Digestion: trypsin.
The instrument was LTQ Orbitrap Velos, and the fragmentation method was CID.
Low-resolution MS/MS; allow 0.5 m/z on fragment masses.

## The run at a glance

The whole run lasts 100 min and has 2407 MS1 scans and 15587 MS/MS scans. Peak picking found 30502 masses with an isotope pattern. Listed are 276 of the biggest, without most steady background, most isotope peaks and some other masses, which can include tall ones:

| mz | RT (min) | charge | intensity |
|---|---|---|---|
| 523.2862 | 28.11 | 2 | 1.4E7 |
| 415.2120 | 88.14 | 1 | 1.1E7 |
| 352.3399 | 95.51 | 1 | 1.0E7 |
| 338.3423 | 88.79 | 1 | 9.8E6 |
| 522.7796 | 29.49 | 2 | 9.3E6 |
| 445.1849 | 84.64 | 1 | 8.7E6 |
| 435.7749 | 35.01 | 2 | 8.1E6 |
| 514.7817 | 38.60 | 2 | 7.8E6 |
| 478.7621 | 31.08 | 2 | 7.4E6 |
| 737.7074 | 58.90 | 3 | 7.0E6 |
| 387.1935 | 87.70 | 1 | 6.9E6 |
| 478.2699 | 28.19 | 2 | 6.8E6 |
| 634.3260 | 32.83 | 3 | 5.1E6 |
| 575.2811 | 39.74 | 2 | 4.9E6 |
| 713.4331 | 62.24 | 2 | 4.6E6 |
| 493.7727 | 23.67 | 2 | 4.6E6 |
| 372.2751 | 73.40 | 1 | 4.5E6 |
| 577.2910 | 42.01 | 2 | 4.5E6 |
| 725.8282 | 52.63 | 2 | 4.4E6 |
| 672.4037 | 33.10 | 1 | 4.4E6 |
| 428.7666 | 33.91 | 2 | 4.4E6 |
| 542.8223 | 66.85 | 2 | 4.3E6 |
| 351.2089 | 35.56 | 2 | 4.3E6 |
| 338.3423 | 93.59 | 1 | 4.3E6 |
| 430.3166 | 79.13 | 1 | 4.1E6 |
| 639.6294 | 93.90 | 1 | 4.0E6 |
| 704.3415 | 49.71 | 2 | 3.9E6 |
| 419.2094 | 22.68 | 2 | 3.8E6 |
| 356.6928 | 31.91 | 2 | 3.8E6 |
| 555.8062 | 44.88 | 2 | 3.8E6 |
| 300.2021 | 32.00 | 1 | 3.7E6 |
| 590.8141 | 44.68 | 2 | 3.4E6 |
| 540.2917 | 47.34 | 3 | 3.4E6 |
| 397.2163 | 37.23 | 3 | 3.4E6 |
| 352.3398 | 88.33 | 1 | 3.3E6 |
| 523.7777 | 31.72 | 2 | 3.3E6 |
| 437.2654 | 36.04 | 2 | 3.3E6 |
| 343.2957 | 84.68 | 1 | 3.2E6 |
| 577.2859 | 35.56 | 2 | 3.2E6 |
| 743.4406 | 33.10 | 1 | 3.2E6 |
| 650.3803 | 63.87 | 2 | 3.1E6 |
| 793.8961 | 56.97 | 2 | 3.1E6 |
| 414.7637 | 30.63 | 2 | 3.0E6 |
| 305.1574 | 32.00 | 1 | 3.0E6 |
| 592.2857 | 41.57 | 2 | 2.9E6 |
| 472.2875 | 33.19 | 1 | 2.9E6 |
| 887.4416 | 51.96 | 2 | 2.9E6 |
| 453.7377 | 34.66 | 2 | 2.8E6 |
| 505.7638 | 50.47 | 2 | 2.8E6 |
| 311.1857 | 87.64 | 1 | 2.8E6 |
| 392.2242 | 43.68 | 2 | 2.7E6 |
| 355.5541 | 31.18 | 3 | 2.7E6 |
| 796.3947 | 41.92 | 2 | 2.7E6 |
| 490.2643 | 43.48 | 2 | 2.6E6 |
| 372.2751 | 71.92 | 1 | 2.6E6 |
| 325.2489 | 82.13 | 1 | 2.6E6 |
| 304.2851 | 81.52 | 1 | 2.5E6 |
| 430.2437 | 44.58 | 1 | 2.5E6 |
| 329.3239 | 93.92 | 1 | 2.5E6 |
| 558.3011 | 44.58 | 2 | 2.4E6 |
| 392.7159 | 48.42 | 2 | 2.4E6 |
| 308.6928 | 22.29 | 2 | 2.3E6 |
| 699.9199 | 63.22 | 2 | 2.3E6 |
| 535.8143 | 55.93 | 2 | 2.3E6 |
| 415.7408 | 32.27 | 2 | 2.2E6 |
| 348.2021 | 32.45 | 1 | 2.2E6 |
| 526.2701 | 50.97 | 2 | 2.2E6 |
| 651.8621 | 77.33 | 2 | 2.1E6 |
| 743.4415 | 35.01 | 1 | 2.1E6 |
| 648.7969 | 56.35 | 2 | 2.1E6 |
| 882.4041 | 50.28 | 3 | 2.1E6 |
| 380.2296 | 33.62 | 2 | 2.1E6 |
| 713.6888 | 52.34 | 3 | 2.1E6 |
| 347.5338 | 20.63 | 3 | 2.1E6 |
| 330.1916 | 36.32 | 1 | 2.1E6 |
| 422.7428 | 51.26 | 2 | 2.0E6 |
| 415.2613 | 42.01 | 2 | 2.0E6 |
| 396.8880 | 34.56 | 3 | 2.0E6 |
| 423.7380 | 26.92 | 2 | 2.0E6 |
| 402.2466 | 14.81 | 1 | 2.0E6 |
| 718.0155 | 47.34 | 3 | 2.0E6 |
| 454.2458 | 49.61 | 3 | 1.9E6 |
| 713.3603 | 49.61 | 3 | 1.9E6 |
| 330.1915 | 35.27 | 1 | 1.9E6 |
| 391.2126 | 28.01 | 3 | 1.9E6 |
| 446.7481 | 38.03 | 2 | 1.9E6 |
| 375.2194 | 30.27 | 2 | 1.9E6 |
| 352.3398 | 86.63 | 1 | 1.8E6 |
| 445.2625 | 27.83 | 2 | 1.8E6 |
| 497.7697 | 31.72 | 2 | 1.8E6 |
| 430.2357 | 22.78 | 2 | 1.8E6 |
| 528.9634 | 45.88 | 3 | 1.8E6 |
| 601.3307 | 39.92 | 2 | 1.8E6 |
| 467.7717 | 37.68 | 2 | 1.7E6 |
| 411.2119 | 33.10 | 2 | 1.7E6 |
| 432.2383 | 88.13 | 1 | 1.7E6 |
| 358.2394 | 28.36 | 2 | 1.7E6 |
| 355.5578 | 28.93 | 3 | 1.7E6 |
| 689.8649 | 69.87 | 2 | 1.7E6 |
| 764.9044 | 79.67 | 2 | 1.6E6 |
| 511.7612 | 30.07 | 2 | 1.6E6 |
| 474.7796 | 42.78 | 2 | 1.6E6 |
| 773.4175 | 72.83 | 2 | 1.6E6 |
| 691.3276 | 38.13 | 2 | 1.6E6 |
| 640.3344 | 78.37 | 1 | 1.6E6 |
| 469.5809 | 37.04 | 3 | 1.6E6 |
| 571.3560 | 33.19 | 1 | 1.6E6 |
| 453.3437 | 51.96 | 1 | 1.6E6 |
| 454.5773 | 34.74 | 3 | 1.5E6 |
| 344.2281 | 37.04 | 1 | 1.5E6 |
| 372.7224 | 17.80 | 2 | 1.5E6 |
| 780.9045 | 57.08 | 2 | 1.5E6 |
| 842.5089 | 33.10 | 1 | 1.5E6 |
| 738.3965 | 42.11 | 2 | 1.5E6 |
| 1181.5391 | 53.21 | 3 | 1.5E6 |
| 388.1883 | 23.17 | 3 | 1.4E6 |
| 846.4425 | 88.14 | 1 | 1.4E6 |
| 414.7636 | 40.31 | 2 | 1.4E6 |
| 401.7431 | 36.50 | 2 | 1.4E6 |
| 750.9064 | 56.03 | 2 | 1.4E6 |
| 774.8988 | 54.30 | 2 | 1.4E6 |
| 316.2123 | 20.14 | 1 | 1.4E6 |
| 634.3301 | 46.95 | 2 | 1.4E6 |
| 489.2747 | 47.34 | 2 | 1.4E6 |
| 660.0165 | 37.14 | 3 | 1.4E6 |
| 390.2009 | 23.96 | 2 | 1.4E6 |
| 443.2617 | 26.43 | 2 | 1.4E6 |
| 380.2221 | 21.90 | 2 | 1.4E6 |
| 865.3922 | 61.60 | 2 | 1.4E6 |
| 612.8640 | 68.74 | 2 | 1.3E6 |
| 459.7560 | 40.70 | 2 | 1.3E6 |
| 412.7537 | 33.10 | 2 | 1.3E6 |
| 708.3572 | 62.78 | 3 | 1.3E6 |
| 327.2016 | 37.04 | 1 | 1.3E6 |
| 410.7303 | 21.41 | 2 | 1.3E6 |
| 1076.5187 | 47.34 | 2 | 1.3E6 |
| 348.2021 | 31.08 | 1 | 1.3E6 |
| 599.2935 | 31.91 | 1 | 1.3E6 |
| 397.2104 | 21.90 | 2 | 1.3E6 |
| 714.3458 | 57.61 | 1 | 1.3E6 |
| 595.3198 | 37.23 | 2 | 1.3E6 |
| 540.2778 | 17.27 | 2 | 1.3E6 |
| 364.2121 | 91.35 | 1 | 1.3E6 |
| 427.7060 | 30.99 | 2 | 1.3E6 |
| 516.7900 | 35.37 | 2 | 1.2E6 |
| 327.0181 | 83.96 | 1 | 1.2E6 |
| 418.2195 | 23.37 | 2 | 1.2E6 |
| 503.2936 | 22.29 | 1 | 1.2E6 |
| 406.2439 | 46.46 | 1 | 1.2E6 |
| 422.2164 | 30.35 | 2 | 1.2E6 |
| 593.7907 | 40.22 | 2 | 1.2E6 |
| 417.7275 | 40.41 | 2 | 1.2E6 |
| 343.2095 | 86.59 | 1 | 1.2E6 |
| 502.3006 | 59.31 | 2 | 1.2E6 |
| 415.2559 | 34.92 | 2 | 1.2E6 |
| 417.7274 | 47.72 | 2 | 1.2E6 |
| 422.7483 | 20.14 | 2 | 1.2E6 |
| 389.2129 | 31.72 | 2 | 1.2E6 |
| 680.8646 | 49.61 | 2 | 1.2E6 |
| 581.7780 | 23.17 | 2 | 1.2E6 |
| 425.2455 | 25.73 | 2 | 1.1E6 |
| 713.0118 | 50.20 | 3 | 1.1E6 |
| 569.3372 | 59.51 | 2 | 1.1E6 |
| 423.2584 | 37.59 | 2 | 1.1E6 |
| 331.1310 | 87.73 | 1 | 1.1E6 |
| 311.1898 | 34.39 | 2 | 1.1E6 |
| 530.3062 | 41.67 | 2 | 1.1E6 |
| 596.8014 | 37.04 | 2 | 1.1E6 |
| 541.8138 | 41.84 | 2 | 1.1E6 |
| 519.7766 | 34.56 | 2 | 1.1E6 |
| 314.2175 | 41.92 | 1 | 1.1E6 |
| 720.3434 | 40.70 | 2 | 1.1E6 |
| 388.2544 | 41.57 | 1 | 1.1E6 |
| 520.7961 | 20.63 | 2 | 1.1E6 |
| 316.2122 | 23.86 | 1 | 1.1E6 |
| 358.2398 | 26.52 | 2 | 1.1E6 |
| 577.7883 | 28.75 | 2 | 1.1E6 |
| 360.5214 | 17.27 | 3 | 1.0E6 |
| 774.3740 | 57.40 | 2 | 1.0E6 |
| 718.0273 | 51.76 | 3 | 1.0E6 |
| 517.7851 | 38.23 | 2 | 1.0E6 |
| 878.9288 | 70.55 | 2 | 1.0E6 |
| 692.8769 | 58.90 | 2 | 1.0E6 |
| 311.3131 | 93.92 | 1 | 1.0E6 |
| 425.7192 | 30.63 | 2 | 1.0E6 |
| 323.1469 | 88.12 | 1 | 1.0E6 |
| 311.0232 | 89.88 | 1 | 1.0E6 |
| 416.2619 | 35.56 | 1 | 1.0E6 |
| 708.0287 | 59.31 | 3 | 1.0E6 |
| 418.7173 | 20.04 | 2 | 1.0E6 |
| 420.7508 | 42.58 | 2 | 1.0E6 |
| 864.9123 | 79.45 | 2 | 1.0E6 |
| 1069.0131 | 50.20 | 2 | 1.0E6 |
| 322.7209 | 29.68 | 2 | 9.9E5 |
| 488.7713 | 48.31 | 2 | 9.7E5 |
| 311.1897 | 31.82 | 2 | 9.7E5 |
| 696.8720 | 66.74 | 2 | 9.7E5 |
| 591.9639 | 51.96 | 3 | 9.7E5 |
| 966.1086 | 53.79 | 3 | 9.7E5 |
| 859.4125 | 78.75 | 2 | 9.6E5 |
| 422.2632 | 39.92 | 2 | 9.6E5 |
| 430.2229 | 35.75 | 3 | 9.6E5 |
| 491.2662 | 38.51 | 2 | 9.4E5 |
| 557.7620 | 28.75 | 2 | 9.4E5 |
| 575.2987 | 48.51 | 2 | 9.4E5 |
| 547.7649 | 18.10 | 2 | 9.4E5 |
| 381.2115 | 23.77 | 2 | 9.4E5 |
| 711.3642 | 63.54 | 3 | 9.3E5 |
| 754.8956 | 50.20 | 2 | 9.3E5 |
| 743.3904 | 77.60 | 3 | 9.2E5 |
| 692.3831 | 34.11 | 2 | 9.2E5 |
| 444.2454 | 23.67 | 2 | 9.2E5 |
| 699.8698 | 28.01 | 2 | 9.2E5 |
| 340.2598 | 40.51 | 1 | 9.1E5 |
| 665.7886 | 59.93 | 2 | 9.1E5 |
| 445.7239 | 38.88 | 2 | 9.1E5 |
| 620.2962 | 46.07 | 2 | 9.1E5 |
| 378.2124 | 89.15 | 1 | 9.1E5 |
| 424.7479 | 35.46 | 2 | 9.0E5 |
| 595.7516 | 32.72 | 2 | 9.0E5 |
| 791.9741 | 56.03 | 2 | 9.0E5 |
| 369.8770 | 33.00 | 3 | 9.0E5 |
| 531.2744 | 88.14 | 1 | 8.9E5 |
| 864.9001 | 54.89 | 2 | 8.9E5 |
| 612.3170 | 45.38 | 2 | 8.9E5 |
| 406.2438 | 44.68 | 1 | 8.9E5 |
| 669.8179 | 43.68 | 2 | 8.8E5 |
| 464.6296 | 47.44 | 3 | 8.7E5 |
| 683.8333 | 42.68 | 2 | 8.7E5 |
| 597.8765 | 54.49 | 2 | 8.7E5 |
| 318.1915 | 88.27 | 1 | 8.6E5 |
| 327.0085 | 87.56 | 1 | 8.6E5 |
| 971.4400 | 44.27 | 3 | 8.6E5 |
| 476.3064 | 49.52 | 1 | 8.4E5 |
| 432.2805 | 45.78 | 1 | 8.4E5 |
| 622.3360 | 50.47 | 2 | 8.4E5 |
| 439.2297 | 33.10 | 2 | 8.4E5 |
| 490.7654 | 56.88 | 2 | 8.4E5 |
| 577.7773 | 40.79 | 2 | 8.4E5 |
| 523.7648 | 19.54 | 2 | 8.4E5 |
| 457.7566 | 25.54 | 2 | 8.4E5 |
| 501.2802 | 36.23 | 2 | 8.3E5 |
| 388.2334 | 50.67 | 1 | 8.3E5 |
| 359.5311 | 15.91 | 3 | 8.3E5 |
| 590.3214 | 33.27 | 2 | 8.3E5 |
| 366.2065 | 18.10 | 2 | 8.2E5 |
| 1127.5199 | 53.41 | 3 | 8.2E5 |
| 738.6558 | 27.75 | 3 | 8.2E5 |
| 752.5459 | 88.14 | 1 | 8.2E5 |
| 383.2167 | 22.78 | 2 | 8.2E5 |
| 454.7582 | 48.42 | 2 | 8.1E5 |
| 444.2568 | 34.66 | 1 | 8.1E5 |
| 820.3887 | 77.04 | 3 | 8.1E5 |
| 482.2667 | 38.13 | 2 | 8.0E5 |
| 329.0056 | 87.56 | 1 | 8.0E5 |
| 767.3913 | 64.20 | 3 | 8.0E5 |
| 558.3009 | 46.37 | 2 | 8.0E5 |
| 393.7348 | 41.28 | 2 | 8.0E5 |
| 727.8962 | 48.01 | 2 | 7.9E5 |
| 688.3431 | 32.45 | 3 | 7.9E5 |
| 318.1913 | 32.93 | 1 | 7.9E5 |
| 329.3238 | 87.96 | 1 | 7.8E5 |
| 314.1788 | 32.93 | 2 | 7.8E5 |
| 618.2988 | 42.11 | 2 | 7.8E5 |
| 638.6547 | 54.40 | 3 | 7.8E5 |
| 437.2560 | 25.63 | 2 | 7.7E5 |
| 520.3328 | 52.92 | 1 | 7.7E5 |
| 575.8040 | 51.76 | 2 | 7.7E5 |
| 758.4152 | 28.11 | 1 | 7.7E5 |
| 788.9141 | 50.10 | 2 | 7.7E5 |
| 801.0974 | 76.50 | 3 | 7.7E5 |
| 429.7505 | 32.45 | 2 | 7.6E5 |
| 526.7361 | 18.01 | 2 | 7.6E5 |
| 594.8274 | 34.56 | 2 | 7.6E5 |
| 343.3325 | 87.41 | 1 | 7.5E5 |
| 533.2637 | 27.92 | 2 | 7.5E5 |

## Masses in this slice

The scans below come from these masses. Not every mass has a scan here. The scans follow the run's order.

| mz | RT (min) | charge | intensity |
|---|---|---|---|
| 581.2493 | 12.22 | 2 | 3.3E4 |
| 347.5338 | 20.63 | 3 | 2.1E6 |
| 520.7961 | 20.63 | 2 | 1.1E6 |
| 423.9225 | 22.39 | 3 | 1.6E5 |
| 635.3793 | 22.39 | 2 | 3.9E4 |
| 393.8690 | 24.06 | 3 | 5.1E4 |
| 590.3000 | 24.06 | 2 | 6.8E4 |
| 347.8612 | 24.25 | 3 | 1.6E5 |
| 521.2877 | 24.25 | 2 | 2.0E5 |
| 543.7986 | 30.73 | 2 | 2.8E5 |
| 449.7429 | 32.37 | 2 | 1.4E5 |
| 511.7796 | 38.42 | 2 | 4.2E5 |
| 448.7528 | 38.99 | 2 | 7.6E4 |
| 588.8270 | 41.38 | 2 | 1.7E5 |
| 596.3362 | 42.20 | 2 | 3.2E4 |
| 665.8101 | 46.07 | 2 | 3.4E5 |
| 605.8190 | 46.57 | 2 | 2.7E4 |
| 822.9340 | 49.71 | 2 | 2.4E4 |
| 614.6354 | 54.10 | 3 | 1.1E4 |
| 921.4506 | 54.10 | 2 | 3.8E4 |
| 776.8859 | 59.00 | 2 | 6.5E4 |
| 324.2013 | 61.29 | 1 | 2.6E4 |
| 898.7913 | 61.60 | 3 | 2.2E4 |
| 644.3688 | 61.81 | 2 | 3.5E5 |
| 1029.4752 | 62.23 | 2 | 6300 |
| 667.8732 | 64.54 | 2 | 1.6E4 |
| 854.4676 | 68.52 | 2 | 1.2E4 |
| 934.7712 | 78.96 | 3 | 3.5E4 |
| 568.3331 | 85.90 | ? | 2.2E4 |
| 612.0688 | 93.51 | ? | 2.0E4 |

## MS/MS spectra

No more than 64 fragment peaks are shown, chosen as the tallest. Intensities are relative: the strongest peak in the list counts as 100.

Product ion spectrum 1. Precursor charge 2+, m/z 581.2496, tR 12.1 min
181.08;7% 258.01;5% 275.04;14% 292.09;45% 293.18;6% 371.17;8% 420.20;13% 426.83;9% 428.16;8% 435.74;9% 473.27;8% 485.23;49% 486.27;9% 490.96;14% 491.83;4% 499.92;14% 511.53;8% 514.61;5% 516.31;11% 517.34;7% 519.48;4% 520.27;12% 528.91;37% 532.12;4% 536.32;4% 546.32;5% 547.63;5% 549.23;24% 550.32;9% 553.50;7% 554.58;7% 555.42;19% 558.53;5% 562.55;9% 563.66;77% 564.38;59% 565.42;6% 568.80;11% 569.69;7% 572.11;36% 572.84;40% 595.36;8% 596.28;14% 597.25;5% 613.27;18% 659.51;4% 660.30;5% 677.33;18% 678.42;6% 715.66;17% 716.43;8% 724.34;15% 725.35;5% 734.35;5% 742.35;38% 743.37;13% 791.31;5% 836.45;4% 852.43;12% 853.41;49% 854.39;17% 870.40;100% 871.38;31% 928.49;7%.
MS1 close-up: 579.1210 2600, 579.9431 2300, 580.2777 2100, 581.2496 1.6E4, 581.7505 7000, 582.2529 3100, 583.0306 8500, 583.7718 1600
Proposed sequence: YQQEQGGHQS, 99%
Peak assignments: {"371.17": "y3 +HQS", "428.16": "y4 +G", "485.23": "y5 +G", "613.27": "y6 +Q", "742.35": "y7 +E", "870.40": "y8 +Q", "435.74": "y8++", "499.92": "y9++ +Q", "292.09": "b2 +YQ", "420.20": "b3 +Q", "549.23": "b4 +E", "677.33": "b5 +Q", "734.35": "b6 +G", "791.31": "b7 +G", "928.49": "b8 +H", "528.91": "b9++ +Q", "595.36": "y6-H2O", "596.28": "y6-NH3", "724.34": "y7-H2O", "852.43": "y8-H2O", "853.41": "y8-NH3", "426.83": "y8-H2O++", "275.04": "b2-NH3", "532.12": "b4-NH3", "660.30": "b5-NH3", "572.11": "p-H2O++", "486.27": "y5 isotope", "550.32": "b4 isotope", "597.25": "y6-NH3 isotope", "678.42": "b5 isotope", "743.37": "y7 isotope", "854.39": "y8-NH3 isotope", "871.38": "y8 isotope"}

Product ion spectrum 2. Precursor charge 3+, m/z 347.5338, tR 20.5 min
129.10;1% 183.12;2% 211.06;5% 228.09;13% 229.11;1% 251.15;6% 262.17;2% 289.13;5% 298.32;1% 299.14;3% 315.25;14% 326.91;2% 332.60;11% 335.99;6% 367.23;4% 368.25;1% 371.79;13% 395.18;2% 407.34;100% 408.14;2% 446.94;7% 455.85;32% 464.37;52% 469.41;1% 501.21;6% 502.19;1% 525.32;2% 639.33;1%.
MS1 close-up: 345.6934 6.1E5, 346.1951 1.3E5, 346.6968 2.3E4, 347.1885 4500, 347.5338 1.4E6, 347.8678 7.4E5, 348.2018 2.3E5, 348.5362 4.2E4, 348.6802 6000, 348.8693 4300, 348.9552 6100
Proposed sequence: LNALKPDNR, 99%
Peak assignments: {"289.13": "y2 +NR", "501.21": "y4 +PD", "251.15": "y4++", "315.25": "y5++ +K", "371.79": "y6++ +L", "407.34": "y7++ +A", "464.37": "y8++ +N", "228.09": "b2 +LN", "299.14": "b3 +A", "211.06": "b2-NH3", "395.18": "b4-NH3", "502.19": "y4 isotope"}

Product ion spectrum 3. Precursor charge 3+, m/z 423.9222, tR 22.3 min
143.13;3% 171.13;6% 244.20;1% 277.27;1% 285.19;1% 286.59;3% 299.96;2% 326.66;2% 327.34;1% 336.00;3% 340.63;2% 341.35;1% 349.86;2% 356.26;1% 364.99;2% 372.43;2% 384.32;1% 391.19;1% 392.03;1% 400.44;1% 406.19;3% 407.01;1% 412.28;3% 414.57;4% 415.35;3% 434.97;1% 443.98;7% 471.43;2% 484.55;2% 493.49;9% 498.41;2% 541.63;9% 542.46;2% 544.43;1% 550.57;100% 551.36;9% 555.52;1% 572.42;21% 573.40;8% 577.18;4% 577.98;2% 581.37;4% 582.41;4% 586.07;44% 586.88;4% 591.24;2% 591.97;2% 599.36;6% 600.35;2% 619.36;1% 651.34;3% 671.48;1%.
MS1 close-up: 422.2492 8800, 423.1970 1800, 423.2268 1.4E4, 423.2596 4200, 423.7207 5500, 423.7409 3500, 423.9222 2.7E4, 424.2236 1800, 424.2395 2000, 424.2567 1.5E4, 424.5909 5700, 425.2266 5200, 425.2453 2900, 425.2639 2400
Proposed sequence: VANVNTVTVKPK, 99%
Peak assignments: {"372.43": "y3 +KPK", "471.43": "y4 +V", "572.42": "y5 +T", "443.98": "y8++ +NTV", "493.49": "y9++ +V", "550.57": "y10++ +N", "586.07": "y11++ +A", "171.13": "b2 +VA", "599.36": "b6", "349.86": "b7++ +V", "541.63": "y10-H2O++", "581.37": "b6-H2O", "573.40": "y5 isotope", "600.35": "b6 isotope"}

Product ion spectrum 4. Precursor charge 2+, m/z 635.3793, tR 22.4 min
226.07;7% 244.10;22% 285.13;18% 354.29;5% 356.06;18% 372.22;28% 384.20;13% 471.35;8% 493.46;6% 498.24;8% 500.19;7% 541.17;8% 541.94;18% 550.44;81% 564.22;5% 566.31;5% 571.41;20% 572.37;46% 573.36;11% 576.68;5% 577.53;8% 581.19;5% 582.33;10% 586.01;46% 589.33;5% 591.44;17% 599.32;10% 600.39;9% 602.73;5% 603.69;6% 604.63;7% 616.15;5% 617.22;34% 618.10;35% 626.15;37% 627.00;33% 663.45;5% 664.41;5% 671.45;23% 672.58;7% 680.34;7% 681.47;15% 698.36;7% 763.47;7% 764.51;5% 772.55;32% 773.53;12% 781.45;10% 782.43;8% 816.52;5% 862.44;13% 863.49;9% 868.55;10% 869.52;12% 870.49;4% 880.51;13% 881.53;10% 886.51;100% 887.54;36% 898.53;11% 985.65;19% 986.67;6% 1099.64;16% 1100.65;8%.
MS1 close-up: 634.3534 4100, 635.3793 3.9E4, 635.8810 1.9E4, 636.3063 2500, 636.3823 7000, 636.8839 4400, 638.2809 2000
The same neutral mass as scan 3, in a different charge state and at about the same time. Shared peaks include that scan's b6, y3, y4, y5, y9++, y10++ and y11++.
Proposed sequence: VANVNTVTVKPK, 99%
Peak assignments: {"244.10": "y2 +PK", "372.22": "y3 +K", "471.35": "y4 +V", "572.37": "y5 +T", "671.45": "y6 +V", "772.55": "y7 +T", "886.51": "y8 +N", "985.65": "y9 +V", "493.46": "y9++", "1099.64": "y10 +N", "550.44": "y10++", "586.01": "y11++ +A", "285.13": "b3 +VAN", "384.20": "b4 +V", "498.24": "b5 +N", "599.32": "b6 +T", "698.36": "b7 +V", "898.53": "b9 +TV", "226.07": "y2-H2O", "354.29": "y3-H2O", "868.55": "y8-H2O", "869.52": "y8-NH3", "581.19": "b6-H2O", "582.33": "b6-NH3", "680.34": "b7-H2O", "781.45": "b8-H2O", "880.51": "b9-H2O", "626.15": "p-H2O++", "573.36": "y5 isotope", "672.58": "y6 isotope", "773.53": "y7 isotope", "887.54": "y8 isotope", "986.67": "y9 isotope", "1100.65": "y10 isotope"}

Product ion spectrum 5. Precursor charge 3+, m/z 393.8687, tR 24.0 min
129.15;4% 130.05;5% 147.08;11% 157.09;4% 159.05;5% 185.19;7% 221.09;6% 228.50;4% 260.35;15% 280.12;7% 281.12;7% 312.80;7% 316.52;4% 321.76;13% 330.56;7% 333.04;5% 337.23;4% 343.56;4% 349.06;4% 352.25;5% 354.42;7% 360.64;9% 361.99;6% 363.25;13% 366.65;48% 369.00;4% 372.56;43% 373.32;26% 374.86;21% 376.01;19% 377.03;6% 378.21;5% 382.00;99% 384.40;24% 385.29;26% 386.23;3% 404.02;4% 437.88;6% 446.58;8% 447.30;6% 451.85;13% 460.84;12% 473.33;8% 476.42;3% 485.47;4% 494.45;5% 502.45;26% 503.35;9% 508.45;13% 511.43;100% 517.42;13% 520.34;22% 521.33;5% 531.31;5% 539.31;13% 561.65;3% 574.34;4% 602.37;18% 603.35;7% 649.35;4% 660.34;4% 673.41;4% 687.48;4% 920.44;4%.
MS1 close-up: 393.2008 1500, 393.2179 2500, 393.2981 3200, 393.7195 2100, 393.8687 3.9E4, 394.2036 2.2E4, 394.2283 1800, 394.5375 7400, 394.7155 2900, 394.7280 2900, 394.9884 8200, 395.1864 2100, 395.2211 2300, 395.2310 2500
Proposed sequence: GTKDEEM[+15.9949]ILK, 99%
Peak assignments: {"147.08": "y1 +K", "260.35": "y2 +L", "520.34": "y4 +M[+15.9949]I", "649.35": "y5 +E", "447.30": "y7++ +DE", "511.43": "y8++ +K", "159.05": "b2 +GT", "531.31": "b5 +KDE", "660.34": "b6 +E", "920.44": "b8 +M[+15.9949]I", "460.84": "b8++", "517.42": "b9++ +L", "129.15": "y1-H2O", "385.29": "b4-NH3", "321.76": "b6-H2O++", "451.85": "b8-H2O++", "508.45": "b9-H2O++", "502.45": "y8-H2O++ or y4-H2O", "386.23": "b4-NH3 isotope", "521.33": "y4 isotope"}

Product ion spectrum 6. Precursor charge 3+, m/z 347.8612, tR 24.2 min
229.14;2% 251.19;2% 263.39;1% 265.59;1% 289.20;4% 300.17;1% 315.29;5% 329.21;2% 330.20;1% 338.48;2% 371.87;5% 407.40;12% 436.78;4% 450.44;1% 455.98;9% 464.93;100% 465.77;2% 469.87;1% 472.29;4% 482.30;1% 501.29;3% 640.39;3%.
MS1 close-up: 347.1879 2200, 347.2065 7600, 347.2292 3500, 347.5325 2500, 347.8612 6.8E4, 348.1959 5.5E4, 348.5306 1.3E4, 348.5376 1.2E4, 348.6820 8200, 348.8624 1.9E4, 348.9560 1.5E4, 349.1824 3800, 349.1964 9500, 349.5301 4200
Compared with scan 2, this peptide measures about 0.98 Da heavier. Shared peaks include that scan's y2, y4, y4++, y5++, y6++ and y7++.
Proposed sequence: LN[+0.9840]ALKPDNR, 99%
Peak assignments: {"289.20": "y2 +NR", "501.29": "y4 +PD", "251.19": "y4++", "315.29": "y5++ +K", "371.87": "y6++ +L", "407.40": "y7++ +A", "464.93": "y8++ +N[+0.9840]", "229.14": "b2 +LN[+0.9840]", "455.98": "y8-H2O++"}

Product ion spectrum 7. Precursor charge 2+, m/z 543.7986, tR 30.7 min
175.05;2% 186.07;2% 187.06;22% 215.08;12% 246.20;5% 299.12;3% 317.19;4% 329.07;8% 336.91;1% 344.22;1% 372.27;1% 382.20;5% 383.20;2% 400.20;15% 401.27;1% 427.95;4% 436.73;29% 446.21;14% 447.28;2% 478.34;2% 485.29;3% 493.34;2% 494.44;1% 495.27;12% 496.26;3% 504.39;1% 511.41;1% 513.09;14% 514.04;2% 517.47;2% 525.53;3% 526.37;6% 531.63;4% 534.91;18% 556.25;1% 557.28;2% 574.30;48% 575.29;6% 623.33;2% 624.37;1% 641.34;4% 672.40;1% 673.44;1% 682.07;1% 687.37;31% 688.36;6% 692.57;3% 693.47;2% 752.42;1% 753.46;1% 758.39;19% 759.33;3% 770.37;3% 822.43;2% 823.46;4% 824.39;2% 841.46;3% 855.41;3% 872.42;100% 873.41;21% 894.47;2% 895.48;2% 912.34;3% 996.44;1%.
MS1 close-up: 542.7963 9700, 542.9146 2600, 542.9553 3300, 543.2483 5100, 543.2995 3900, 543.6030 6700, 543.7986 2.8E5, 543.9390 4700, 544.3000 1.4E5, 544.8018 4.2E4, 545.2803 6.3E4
Proposed sequence: TINAIQEAAR, 99%
Peak assignments: {"175.05": "y1 +R", "246.20": "y2 +A", "317.19": "y3 +A", "446.21": "y4 +E", "574.30": "y5 +Q", "687.37": "y6 +I", "758.39": "y7 +A", "872.42": "y8 +N", "436.73": "y8++", "493.34": "y9++ +I", "215.08": "b2 +TI", "329.07": "b3 +N", "400.20": "b4 +A", "513.09": "b5 +I", "641.34": "b6 +Q", "770.37": "b7 +E", "841.46": "b8 +A", "912.34": "b9 +A", "299.12": "y3-H2O", "855.41": "y8-NH3", "382.20": "b4-H2O", "495.27": "b5-H2O", "823.46": "b8-H2O", "894.47": "b9-H2O", "187.06": "a2", "485.29": "a5", "534.91": "p-H2O++", "401.27": "b4 isotope", "447.28": "y4 isotope", "514.04": "b5 isotope", "575.29": "y5 isotope", "688.36": "y6 isotope", "759.33": "y7 isotope", "873.41": "y8 isotope"}

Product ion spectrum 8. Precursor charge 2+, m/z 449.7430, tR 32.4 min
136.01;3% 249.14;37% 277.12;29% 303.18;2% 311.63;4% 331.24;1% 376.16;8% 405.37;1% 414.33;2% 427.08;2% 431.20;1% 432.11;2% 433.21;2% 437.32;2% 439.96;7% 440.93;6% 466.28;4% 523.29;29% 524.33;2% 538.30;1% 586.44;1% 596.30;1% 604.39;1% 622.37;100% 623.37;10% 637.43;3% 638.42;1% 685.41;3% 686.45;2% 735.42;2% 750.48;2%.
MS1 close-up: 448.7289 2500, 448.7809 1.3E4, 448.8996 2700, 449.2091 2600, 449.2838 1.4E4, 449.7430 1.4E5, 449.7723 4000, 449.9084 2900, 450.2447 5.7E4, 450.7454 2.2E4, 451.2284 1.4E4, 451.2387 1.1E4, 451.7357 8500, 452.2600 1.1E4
Proposed sequence: YIVGYQR, 98%
Peak assignments: {"303.18": "y2 +QR", "466.28": "y3 +Y", "523.29": "y4 +G", "622.37": "y5 +V", "311.63": "y5++", "277.12": "b2 +YI", "376.16": "b3 +V", "433.21": "b4 +G", "596.30": "b5 +Y", "249.14": "a2", "524.33": "y4 isotope", "623.37": "y5 isotope"}

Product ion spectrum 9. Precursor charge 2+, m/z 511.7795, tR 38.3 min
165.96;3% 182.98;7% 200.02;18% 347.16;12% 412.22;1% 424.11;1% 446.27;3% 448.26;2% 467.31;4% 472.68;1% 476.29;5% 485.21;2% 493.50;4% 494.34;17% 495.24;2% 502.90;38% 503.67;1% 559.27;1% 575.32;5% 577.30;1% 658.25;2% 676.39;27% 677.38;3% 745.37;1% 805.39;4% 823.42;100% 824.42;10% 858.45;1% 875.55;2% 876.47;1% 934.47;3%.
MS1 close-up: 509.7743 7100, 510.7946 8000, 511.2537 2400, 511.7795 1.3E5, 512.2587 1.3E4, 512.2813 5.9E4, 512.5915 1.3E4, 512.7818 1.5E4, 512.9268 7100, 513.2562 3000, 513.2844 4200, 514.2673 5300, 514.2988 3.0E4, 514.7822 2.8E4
Proposed sequence: AQFTEVSIK, 99%
Peak assignments: {"446.27": "y4", "575.32": "y5 +E", "676.39": "y6 +T", "823.42": "y7 +F", "476.29": "y8++ +Q", "200.02": "b2 +AQ", "448.26": "b4 +FT", "577.30": "b5 +E", "805.39": "y7-H2O", "934.47": "y8-NH3", "467.31": "y8-H2O++", "182.98": "b2-NH3", "559.27": "b5-H2O", "745.37": "b7-H2O", "858.45": "b8-H2O", "347.16": "b3 or y3", "502.90": "p-H2O++", "677.38": "y6 isotope", "824.42": "y7 isotope"}

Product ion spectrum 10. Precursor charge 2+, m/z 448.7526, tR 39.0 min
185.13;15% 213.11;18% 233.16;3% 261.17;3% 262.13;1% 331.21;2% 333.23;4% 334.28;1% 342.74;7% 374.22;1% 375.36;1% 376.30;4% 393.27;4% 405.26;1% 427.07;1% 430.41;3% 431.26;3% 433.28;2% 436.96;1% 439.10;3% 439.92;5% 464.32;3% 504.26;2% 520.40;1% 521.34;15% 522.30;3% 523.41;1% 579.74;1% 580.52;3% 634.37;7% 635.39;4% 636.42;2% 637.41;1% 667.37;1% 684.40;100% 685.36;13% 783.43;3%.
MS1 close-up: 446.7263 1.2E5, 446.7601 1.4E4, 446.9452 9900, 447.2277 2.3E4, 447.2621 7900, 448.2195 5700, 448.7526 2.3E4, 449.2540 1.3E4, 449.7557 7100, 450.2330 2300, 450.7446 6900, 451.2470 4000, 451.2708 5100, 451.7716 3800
Proposed sequence: IFIFNSR, 30% / LFLFNSR, 30% / LFIFNSR, 30%
The I/L forms fit the peaks equally well.
Peak assignments, assuming the first: {"376.30": "y3 +NSR", "783.43": "y6 +FIF", "261.17": "b2 +IF", "521.34": "b4 +IF", "635.39": "b5 +N", "233.16": "a2", "439.92": "p-H2O++", "522.30": "b4 isotope"}

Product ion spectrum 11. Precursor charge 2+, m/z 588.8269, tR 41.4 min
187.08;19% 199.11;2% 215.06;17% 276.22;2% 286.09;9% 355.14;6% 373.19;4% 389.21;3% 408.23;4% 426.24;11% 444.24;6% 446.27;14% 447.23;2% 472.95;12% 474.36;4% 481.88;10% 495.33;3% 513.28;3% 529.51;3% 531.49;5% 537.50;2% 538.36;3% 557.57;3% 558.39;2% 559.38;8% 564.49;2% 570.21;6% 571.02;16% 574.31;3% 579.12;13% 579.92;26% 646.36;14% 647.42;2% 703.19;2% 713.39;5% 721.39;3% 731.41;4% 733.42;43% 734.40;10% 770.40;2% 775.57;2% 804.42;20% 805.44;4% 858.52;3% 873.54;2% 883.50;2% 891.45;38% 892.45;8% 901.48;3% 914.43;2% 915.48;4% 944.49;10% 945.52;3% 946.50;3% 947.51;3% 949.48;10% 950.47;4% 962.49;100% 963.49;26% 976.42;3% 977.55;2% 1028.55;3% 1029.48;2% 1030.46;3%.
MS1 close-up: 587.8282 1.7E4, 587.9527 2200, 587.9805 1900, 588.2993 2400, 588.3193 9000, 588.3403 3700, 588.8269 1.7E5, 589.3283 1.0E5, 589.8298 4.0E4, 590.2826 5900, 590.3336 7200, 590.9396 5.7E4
Proposed sequence: TLASASSLGLEK, 99%
Peak assignments: {"276.22": "y2 +EK", "389.21": "y3 +L", "446.27": "y4 +G", "559.38": "y5 +L", "646.36": "y6 +S", "733.42": "y7 +S", "804.42": "y8 +A", "891.45": "y9 +S", "962.49": "y10 +A", "481.88": "y10++", "538.36": "y11++ +L", "215.06": "b2 +TL", "286.09": "b3 +A", "373.19": "b4 +S", "444.24": "b5 +A", "731.41": "b8 +SSL", "901.48": "b10 +GL", "1030.46": "b11 +E", "944.49": "y10-H2O", "472.95": "y10-H2O++", "355.14": "b4-H2O", "426.24": "b5-H2O", "513.28": "b6-H2O", "713.39": "b8-H2O", "770.40": "b9-H2O", "883.50": "b10-H2O", "187.08": "a2", "579.92": "p-H2O++", "447.23": "y4 isotope", "647.42": "y6 isotope", "734.40": "y7 isotope", "805.44": "y8 isotope", "892.45": "y9 isotope", "963.49": "y10 isotope"}

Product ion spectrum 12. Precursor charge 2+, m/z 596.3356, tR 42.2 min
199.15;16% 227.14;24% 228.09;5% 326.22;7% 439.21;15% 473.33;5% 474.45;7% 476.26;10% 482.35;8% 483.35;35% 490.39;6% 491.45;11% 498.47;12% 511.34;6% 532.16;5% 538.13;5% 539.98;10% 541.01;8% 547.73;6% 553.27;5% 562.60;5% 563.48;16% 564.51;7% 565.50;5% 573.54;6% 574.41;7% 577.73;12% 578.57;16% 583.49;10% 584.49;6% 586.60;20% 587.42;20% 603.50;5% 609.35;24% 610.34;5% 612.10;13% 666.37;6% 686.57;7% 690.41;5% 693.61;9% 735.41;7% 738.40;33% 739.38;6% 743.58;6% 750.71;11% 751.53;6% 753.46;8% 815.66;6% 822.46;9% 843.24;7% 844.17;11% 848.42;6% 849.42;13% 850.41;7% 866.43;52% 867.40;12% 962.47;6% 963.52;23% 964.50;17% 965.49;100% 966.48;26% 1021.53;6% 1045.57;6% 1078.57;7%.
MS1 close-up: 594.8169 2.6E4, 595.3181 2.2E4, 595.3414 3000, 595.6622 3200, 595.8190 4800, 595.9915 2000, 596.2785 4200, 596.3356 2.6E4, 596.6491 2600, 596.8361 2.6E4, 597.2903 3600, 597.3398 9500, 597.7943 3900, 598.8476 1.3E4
Proposed sequence: IIVQEGIYEK, 99%
Peak assignments: {"439.21": "y3 +YEK", "609.35": "y5 +GI", "738.40": "y6 +E", "866.43": "y7 +Q", "965.49": "y8 +V", "483.35": "y8++", "1078.57": "y9 +I", "539.98": "y9++", "227.14": "b2 +II", "326.22": "b3 +V", "583.49": "b5 +QE", "753.46": "b7 +GI", "1045.57": "b9 +YE", "848.42": "y7-H2O", "849.42": "y7-NH3", "735.41": "b7-H2O", "199.15": "a2", "587.42": "p-H2O++", "610.34": "y5 isotope", "739.38": "y6 isotope", "850.41": "y7-NH3 isotope", "867.40": "y7 isotope", "966.48": "y8 isotope"}

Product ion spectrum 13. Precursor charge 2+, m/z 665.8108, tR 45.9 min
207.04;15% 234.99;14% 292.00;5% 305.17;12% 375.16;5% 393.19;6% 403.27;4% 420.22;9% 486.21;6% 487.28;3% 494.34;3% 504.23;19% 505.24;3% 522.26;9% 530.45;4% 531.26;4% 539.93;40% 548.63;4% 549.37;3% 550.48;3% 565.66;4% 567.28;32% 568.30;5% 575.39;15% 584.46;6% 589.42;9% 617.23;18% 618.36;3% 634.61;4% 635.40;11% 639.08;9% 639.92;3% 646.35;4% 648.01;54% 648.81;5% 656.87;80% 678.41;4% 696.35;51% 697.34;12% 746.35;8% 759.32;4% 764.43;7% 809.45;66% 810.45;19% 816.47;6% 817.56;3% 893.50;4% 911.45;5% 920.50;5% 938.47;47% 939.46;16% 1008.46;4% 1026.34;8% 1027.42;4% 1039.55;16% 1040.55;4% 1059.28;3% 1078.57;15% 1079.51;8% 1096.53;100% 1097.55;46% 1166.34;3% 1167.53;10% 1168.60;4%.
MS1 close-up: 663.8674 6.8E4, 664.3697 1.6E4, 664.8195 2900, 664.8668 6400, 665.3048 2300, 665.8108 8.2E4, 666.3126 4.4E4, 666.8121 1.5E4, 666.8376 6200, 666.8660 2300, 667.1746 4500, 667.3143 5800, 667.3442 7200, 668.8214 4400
Proposed sequence: YAGTELEFDGTK, 99%
Peak assignments: {"305.17": "y3 +GTK", "420.22": "y4 +D", "567.28": "y5 +F", "696.35": "y6 +E", "809.45": "y7 +L", "938.47": "y8 +E", "1039.55": "y9 +T", "1096.53": "y10 +G", "1167.53": "y11 +A", "584.46": "y11++", "234.99": "b2 +YA", "292.00": "b3 +G", "393.19": "b4 +T", "522.26": "b5 +E", "635.40": "b6 +L", "764.43": "b7 +E", "911.45": "b8 +F", "1026.34": "b9 +D", "403.27": "y4-NH3", "678.41": "y6-H2O", "920.50": "y8-H2O", "1078.57": "y10-H2O", "539.93": "y10-H2O++", "575.39": "y11-H2O++", "375.16": "b4-H2O", "504.23": "b5-H2O", "617.23": "b6-H2O", "746.35": "b7-H2O", "893.50": "b8-H2O", "1008.46": "b9-H2O", "207.04": "a2", "494.34": "a5", "656.87": "p-H2O++", "568.30": "y5 isotope", "618.36": "b6-H2O isotope", "697.34": "y6 isotope", "810.45": "y7 isotope", "939.46": "y8 isotope", "1027.42": "b9 isotope", "1040.55": "y9 isotope", "1097.55": "y10 isotope", "1168.60": "y11 isotope"}

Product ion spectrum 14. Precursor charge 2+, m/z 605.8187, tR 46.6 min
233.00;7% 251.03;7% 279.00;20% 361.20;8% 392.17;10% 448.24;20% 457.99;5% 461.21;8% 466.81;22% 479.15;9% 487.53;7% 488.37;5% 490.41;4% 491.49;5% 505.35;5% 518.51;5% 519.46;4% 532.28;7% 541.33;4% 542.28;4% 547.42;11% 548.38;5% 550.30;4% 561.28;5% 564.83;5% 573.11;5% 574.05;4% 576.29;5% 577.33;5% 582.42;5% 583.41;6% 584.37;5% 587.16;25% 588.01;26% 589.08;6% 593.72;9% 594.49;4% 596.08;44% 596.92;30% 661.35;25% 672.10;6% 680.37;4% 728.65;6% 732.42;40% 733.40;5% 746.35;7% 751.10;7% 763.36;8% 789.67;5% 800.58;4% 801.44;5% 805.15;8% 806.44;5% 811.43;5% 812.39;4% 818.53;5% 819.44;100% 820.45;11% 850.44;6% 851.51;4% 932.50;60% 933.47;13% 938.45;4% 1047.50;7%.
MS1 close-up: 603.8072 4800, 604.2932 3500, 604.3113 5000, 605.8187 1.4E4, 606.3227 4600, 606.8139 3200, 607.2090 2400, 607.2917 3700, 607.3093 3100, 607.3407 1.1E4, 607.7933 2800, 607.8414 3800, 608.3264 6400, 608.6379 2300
Proposed sequence: YDISANVSTLK, 99%
Peak assignments: {"361.20": "y3 +TLK", "448.24": "y4 +S", "547.42": "y5 +V", "661.35": "y6 +N", "732.42": "y7 +A", "819.44": "y8 +S", "932.50": "y9 +I", "466.81": "y9++", "279.00": "b2 +YD", "392.17": "b3 +I", "479.15": "b4 +S", "550.30": "b5 +A", "763.36": "b7 +NV", "850.44": "b8 +S", "801.44": "y8-H2O", "461.21": "b4-H2O", "532.28": "b5-H2O", "746.35": "b7-NH3", "251.03": "a2", "548.38": "y5 isotope", "733.40": "y7 isotope", "820.45": "y8 isotope", "933.47": "y9 isotope"}

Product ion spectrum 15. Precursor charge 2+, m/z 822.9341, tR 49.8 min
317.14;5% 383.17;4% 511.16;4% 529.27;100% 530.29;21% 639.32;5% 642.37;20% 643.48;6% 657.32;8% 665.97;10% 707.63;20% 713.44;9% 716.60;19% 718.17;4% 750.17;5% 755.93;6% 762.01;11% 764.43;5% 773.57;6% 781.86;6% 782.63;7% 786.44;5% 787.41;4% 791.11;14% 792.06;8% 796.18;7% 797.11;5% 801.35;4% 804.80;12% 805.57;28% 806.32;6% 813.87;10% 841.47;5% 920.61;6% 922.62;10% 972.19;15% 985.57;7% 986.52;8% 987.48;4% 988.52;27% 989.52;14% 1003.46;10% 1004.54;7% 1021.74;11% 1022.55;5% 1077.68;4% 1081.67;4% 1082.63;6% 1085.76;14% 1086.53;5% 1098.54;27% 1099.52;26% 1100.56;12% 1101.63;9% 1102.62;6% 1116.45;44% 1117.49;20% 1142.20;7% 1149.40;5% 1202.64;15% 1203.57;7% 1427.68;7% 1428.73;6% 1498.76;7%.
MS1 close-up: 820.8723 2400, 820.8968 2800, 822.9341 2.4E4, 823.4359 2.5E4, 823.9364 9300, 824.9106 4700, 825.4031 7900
Proposed sequence: VNTQTIM[+15.9949]QALPDVAK, 99%
Peak assignments: {"317.14": "y3 +VAK", "529.27": "y5 +PD", "642.37": "y6 +L", "713.44": "y7 +A", "841.47": "y8 +Q", "988.52": "y9 +M[+15.9949]", "1101.63": "y10 +I", "1202.64": "y11 +T", "665.97": "y12++ +Q", "716.60": "y13++ +T", "773.57": "y14++ +N", "657.32": "b6", "1003.46": "b9 +M[+15.9949]QA", "1116.45": "b10 +L", "1427.68": "b13 +PDV", "1498.76": "b14 +A", "764.43": "y14-H2O++", "639.32": "b6-H2O", "786.44": "b7-H2O", "985.57": "b9-H2O", "986.52": "b9-NH3", "1098.54": "b10-H2O", "813.87": "p-H2O++", "530.29": "y5 isotope", "643.48": "y6 isotope", "987.48": "b9-NH3 isotope", "989.52": "y9 isotope", "1004.54": "b9 isotope", "1102.62": "y10 isotope", "1117.49": "b10 isotope", "1203.57": "y11 isotope", "1428.73": "b13 isotope"}

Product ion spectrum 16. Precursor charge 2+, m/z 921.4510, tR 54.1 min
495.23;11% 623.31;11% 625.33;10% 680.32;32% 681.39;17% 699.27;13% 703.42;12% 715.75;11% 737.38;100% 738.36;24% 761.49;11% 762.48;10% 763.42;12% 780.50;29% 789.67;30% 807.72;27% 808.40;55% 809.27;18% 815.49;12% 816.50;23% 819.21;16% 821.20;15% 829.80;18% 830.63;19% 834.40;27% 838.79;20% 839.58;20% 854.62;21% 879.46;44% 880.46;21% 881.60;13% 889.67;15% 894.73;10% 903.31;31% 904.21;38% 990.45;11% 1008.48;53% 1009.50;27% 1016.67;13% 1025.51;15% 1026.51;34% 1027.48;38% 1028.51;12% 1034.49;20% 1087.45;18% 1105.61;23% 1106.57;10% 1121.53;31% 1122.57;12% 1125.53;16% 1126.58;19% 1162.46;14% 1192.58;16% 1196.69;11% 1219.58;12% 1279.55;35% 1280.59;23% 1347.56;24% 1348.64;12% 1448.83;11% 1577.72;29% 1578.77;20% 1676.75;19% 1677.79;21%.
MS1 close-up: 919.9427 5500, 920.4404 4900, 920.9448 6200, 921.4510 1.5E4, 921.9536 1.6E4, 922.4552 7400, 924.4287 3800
Proposed sequence: FSASAVSAIEAAGGKTEVM[+15.9949], 99%
Peak assignments: {"495.23": "y4", "623.31": "y5 +K", "680.32": "y6 +G", "737.38": "y7 +G", "808.40": "y8 +A", "879.46": "y9 +A", "1008.48": "y10 +E", "1121.53": "y11 +I", "1192.58": "y12 +A", "1279.55": "y13 +S", "834.40": "b9", "1034.49": "b11 +EA", "1105.61": "b12 +A", "1162.46": "b13 +G", "1219.58": "b14 +G", "1347.56": "b15 +K", "1448.83": "b16 +T", "1577.72": "b17 +E", "1676.75": "b18 +V", "990.45": "y10-H2O", "1677.79": "y18-NH3", "703.42": "b8-H2O", "816.50": "b9-H2O", "1087.45": "b12-H2O", "681.39": "y6 isotope", "738.36": "y7 isotope", "809.27": "y8 isotope", "880.46": "y9 isotope", "1009.50": "y10 isotope", "1106.57": "b12 isotope", "1122.57": "y11 isotope", "1280.59": "y13 isotope", "1348.64": "b15 isotope", "1578.77": "b17 isotope"}

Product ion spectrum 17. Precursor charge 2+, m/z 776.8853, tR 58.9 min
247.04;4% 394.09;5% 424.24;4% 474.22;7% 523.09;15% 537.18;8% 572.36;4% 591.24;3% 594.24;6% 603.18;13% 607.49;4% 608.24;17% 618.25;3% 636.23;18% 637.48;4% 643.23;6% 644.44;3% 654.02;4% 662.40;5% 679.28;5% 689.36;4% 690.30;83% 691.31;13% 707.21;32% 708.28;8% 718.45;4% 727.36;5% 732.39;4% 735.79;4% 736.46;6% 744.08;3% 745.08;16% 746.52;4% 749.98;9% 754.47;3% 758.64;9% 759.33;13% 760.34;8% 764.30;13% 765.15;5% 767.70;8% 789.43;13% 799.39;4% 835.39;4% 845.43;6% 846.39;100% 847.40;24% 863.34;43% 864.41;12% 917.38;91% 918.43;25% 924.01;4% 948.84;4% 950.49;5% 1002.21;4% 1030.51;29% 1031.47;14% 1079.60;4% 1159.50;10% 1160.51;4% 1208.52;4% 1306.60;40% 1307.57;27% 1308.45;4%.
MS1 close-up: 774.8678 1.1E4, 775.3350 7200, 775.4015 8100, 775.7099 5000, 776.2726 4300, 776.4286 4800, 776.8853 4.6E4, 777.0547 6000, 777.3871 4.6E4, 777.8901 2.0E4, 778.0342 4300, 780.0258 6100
Proposed sequence: VM[+15.9949]FEIAGVSEEVAR, 99%
Peak assignments: {"474.22": "y4", "603.18": "y5 +E", "690.30": "y6 +S", "789.43": "y7 +V", "846.39": "y8 +G", "917.38": "y9 +A", "1030.51": "y10 +I", "1159.50": "y11 +E", "1306.60": "y12 +F", "727.36": "y13++ +M[+15.9949]", "247.04": "b2 +VM[+15.9949]", "394.09": "b3 +F", "523.09": "b4 +E", "636.23": "b5 +I", "707.21": "b6 +A", "764.30": "b7 +G", "863.34": "b8 +V", "950.49": "b9 +S", "1208.52": "b11 +EE", "1307.57": "b12 +V", "618.25": "b5-H2O", "689.36": "b6-H2O", "845.43": "b8-H2O", "608.24": "a5", "679.28": "a6", "835.39": "a8", "767.70": "p-H2O++", "691.31": "y6 isotope", "708.28": "b6 isotope", "765.15": "b7 isotope", "847.40": "y8 isotope", "864.41": "b8 isotope", "918.43": "y9 isotope", "1031.47": "y10 isotope", "1160.51": "y11 isotope", "1308.45": "b12 isotope"}

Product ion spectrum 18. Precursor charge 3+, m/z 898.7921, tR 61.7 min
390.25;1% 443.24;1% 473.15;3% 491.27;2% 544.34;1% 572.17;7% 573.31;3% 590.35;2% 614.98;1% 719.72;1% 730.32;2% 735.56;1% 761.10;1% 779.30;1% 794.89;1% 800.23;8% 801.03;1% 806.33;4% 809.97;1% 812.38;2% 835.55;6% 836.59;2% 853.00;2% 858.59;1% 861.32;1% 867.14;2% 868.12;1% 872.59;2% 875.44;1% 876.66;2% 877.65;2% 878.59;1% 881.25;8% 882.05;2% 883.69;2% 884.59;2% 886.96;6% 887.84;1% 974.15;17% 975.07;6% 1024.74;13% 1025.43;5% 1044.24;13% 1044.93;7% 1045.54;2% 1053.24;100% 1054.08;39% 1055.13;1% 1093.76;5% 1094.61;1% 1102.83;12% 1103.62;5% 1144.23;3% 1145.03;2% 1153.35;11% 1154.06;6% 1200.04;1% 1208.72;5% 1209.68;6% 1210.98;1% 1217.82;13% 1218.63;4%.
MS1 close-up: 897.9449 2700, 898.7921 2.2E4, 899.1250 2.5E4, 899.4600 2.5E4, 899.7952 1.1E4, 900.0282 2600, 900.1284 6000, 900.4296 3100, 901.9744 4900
Proposed sequence: FIETVGTYNPLVEENQVTLKEDR, 90%
Peak assignments: {"835.55": "y14++", "974.15": "y16++ +YN", "1024.74": "y17++ +T", "1053.24": "y18++ +G", "1153.35": "y20++ +TV", "1217.82": "y21++ +E", "1025.43": "b9", "1044.24": "y18-H2O++", "1093.76": "y19-H2O++", "1144.23": "y20-H2O++", "1208.72": "y21-H2O++", "473.15": "b4-H2O", "1102.83": "y19++ or y9"}

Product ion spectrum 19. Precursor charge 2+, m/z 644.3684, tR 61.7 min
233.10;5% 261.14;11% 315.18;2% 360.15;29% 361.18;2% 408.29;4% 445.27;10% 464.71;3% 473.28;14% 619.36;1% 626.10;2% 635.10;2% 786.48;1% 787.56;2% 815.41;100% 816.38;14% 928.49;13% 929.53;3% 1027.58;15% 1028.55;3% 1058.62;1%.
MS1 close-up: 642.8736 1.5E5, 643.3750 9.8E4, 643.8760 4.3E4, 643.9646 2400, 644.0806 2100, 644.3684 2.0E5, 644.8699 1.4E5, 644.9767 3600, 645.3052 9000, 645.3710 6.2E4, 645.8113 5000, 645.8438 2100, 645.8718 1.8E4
Proposed sequence: IFVIPVEDTVR, 90%
Peak assignments: {"815.41": "y7", "408.29": "y7++", "928.49": "y8 +I", "464.71": "y8++", "1027.58": "y9 +V", "261.14": "b2 +IF", "360.15": "b3 +V", "473.28": "b4 +I", "233.10": "a2", "445.27": "a4", "361.18": "b3 isotope", "816.38": "y7 isotope", "929.53": "y8 isotope", "1028.55": "y9 isotope"}

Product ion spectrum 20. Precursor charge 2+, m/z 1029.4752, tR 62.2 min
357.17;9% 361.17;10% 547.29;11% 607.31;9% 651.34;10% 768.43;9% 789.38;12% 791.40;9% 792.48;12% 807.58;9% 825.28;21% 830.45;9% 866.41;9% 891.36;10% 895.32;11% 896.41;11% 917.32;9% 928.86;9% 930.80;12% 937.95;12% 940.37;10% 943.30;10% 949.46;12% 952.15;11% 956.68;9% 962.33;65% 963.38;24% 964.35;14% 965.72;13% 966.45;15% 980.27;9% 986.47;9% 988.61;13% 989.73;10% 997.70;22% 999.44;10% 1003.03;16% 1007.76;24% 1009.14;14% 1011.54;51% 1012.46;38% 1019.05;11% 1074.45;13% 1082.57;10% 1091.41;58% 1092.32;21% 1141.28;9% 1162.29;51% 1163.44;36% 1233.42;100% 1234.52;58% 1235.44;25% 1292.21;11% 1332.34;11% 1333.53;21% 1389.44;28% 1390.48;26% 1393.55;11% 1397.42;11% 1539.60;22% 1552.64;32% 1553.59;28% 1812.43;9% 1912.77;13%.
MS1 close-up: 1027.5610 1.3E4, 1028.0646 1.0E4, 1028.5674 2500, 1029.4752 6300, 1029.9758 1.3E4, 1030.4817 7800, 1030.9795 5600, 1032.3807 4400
Proposed sequence: LASSFYGVAAEGNEDWDVK, 99%
Peak assignments: {"361.17": "y3 +DVK", "547.29": "y4 +W", "791.40": "y6 +ED", "962.33": "y8 +GN", "1091.41": "y9 +E", "1162.29": "y10 +A", "1233.42": "y11 +A", "1332.34": "y12 +V", "1389.44": "y13 +G", "1552.64": "y14 +Y", "825.28": "b8", "651.34": "b6-H2O", "949.46": "b10-H2O", "963.38": "y8 isotope", "1092.32": "y9 isotope", "1163.44": "y10 isotope", "1234.52": "y11 isotope", "1390.48": "y13 isotope", "1553.59": "y14 isotope"}

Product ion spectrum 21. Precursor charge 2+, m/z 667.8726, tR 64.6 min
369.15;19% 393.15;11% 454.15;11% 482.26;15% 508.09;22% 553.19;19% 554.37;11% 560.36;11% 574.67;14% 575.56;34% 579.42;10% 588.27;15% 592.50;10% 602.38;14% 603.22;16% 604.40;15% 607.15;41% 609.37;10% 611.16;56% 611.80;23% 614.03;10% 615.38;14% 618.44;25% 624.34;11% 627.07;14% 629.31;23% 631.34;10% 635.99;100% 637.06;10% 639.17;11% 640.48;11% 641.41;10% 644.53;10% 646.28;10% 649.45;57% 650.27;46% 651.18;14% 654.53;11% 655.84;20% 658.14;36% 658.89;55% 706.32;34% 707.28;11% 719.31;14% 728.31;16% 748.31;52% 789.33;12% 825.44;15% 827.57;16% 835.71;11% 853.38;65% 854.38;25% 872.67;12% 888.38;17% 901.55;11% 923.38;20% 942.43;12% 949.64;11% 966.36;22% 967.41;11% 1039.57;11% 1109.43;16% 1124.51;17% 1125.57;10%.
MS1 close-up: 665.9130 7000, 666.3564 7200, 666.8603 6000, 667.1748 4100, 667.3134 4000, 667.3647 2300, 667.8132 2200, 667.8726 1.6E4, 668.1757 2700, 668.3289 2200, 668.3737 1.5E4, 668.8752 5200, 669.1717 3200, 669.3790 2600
Proposed sequence: LPSALFVVDVM[+15.9949]K, 99%
Peak assignments: {"393.15": "y3 +VM[+15.9949]K", "508.09": "y4 +D", "607.15": "y5 +V", "706.32": "y6 +V", "853.38": "y7 +F", "966.36": "y8 +L", "1124.51": "y10 +SA", "611.16": "y11++ +P", "369.15": "b4", "482.26": "b5 +L", "629.31": "b6 +F", "728.31": "b7 +V", "827.57": "b8 +V", "942.43": "b9 +D", "454.15": "a5", "658.89": "p-H2O++", "707.28": "y6 isotope", "854.38": "y7 isotope", "967.41": "y8 isotope", "1125.57": "y10 isotope"}

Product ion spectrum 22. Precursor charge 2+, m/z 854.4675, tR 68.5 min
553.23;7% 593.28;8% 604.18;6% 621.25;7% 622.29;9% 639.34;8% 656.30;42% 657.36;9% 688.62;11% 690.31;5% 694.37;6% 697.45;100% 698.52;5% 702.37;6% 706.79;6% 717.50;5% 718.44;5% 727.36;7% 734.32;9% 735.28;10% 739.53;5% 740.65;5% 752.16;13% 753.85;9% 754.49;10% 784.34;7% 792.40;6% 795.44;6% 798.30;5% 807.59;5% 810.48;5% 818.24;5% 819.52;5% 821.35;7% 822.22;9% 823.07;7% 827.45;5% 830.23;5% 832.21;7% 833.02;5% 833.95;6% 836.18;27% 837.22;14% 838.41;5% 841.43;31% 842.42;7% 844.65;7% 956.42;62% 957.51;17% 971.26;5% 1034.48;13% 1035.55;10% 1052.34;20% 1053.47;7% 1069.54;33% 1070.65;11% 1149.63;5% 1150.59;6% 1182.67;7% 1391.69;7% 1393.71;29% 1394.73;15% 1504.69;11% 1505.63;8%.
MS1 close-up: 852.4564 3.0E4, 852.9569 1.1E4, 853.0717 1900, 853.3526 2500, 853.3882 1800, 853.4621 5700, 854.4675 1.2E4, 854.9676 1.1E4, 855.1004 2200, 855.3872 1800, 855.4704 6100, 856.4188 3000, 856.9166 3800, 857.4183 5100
Proposed sequence: GGSLPNLIDGGAPLEIGK, 99%
Peak assignments: {"656.30": "y6", "727.36": "y7 +A", "784.34": "y8 +G", "841.43": "y9 +G", "956.42": "y10 +D", "1069.54": "y11 +I", "1182.67": "y12 +L", "1393.71": "y14 +PN", "697.45": "y14++", "753.85": "y15++ +L", "752.16": "b8", "1052.34": "b12", "1149.63": "b13 +P", "1391.69": "b15 +LE", "1504.69": "b16 +I", "621.25": "b7-H2O", "622.29": "b7-NH3", "734.32": "b8-H2O", "735.28": "b8-NH3", "1034.48": "b12-H2O", "657.36": "y6 isotope", "842.42": "y9 isotope", "957.51": "y10 isotope", "1035.55": "b12-H2O isotope", "1053.47": "b12 isotope", "1070.65": "y11 isotope", "1394.73": "y14 isotope", "1505.63": "b16 isotope"}

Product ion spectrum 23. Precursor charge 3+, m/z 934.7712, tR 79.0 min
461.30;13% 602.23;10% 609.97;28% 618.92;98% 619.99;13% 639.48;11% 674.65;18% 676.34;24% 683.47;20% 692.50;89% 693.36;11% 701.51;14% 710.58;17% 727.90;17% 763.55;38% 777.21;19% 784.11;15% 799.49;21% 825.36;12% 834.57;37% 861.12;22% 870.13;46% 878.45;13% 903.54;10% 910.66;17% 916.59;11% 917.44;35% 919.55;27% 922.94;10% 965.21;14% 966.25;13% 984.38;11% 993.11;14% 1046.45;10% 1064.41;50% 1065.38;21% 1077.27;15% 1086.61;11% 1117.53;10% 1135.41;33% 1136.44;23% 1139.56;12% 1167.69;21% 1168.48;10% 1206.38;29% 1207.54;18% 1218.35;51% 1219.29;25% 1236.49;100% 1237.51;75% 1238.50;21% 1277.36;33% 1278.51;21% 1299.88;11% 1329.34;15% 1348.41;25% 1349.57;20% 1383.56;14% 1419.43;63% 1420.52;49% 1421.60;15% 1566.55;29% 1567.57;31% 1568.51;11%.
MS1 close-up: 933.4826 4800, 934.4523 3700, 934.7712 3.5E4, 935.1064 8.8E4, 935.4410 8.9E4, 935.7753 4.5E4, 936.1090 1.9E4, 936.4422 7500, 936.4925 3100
Proposed sequence: GFYTYDAFVAAAAAFPGFGTTGSADAQK, 99%
Peak assignments: {"461.30": "y4", "676.34": "y7 +GSA", "777.21": "y8 +T", "878.45": "y9 +T", "1139.56": "y12 +GFG", "1236.49": "y13 +P", "1383.56": "y14 +F", "692.50": "y14++", "727.90": "y15++ +A", "763.55": "y16++ +A", "834.57": "y18++ +AA", "870.13": "y19++ +A", "919.55": "y20++ +V", "993.11": "y21++ +F", "1167.69": "y24++ +YDA", "1218.35": "y25++ +T", "1299.88": "y26++ +Y", "965.21": "b8", "1135.41": "b10 +VA", "1206.38": "b11 +A", "1277.36": "b12 +A", "1348.41": "b13 +A", "1419.43": "b14 +A", "710.58": "b14++", "1566.55": "b15 +F", "784.11": "b15++", "618.92": "y6 or y13++", "1064.41": "b9 or b21++", "1136.44": "b10 isotope", "1207.54": "b11 isotope", "1237.51": "y13 isotope", "1278.51": "b12 isotope", "1349.57": "b13 isotope", "1420.52": "b14 isotope", "1567.57": "b15 isotope"}

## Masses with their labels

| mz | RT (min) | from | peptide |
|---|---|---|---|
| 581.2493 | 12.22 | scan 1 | YQQEQGGHQS |
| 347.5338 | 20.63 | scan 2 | LNALKPDNR |
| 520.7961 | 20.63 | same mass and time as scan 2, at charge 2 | LNALKPDNR |
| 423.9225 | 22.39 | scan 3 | VANVNTVTVKPK |
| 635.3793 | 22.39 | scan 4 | VANVNTVTVKPK |
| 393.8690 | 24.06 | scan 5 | GTKDEEM[+15.9949]ILK |
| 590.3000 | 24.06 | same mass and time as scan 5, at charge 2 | GTKDEEM[+15.9949]ILK |
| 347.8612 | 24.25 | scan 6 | LN[+0.9840]ALKPDNR |
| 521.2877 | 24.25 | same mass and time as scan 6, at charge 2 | LN[+0.9840]ALKPDNR |
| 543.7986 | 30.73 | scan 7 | TINAIQEAAR |
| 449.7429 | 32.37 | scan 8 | YIVGYQR |
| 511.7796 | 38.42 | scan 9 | AQFTEVSIK |
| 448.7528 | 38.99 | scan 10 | IFIFNSR (I or L uncertain) |
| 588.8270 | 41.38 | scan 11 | TLASASSLGLEK |
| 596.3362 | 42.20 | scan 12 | IIVQEGIYEK |
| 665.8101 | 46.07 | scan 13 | YAGTELEFDGTK |
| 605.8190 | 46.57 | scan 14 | YDISANVSTLK |
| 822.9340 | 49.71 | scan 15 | VNTQTIM[+15.9949]QALPDVAK |
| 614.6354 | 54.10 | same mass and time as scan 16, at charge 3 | FSASAVSAIEAAGGKTEVM[+15.9949] |
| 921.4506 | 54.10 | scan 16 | FSASAVSAIEAAGGKTEVM[+15.9949] |
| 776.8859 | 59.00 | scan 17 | VM[+15.9949]FEIAGVSEEVAR |
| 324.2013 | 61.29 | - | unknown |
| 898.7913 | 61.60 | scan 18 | FIETVGTYNPLVEENQVTLKEDR |
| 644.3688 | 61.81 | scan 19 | IFVIPVEDTVR |
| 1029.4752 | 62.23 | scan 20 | LASSFYGVAAEGNEDWDVK |
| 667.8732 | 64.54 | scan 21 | LPSALFVVDVM[+15.9949]K |
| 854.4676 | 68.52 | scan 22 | GGSLPNLIDGGAPLEIGK |
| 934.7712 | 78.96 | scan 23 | GFYTYDAFVAAAAAFPGFGTTGSADAQK |
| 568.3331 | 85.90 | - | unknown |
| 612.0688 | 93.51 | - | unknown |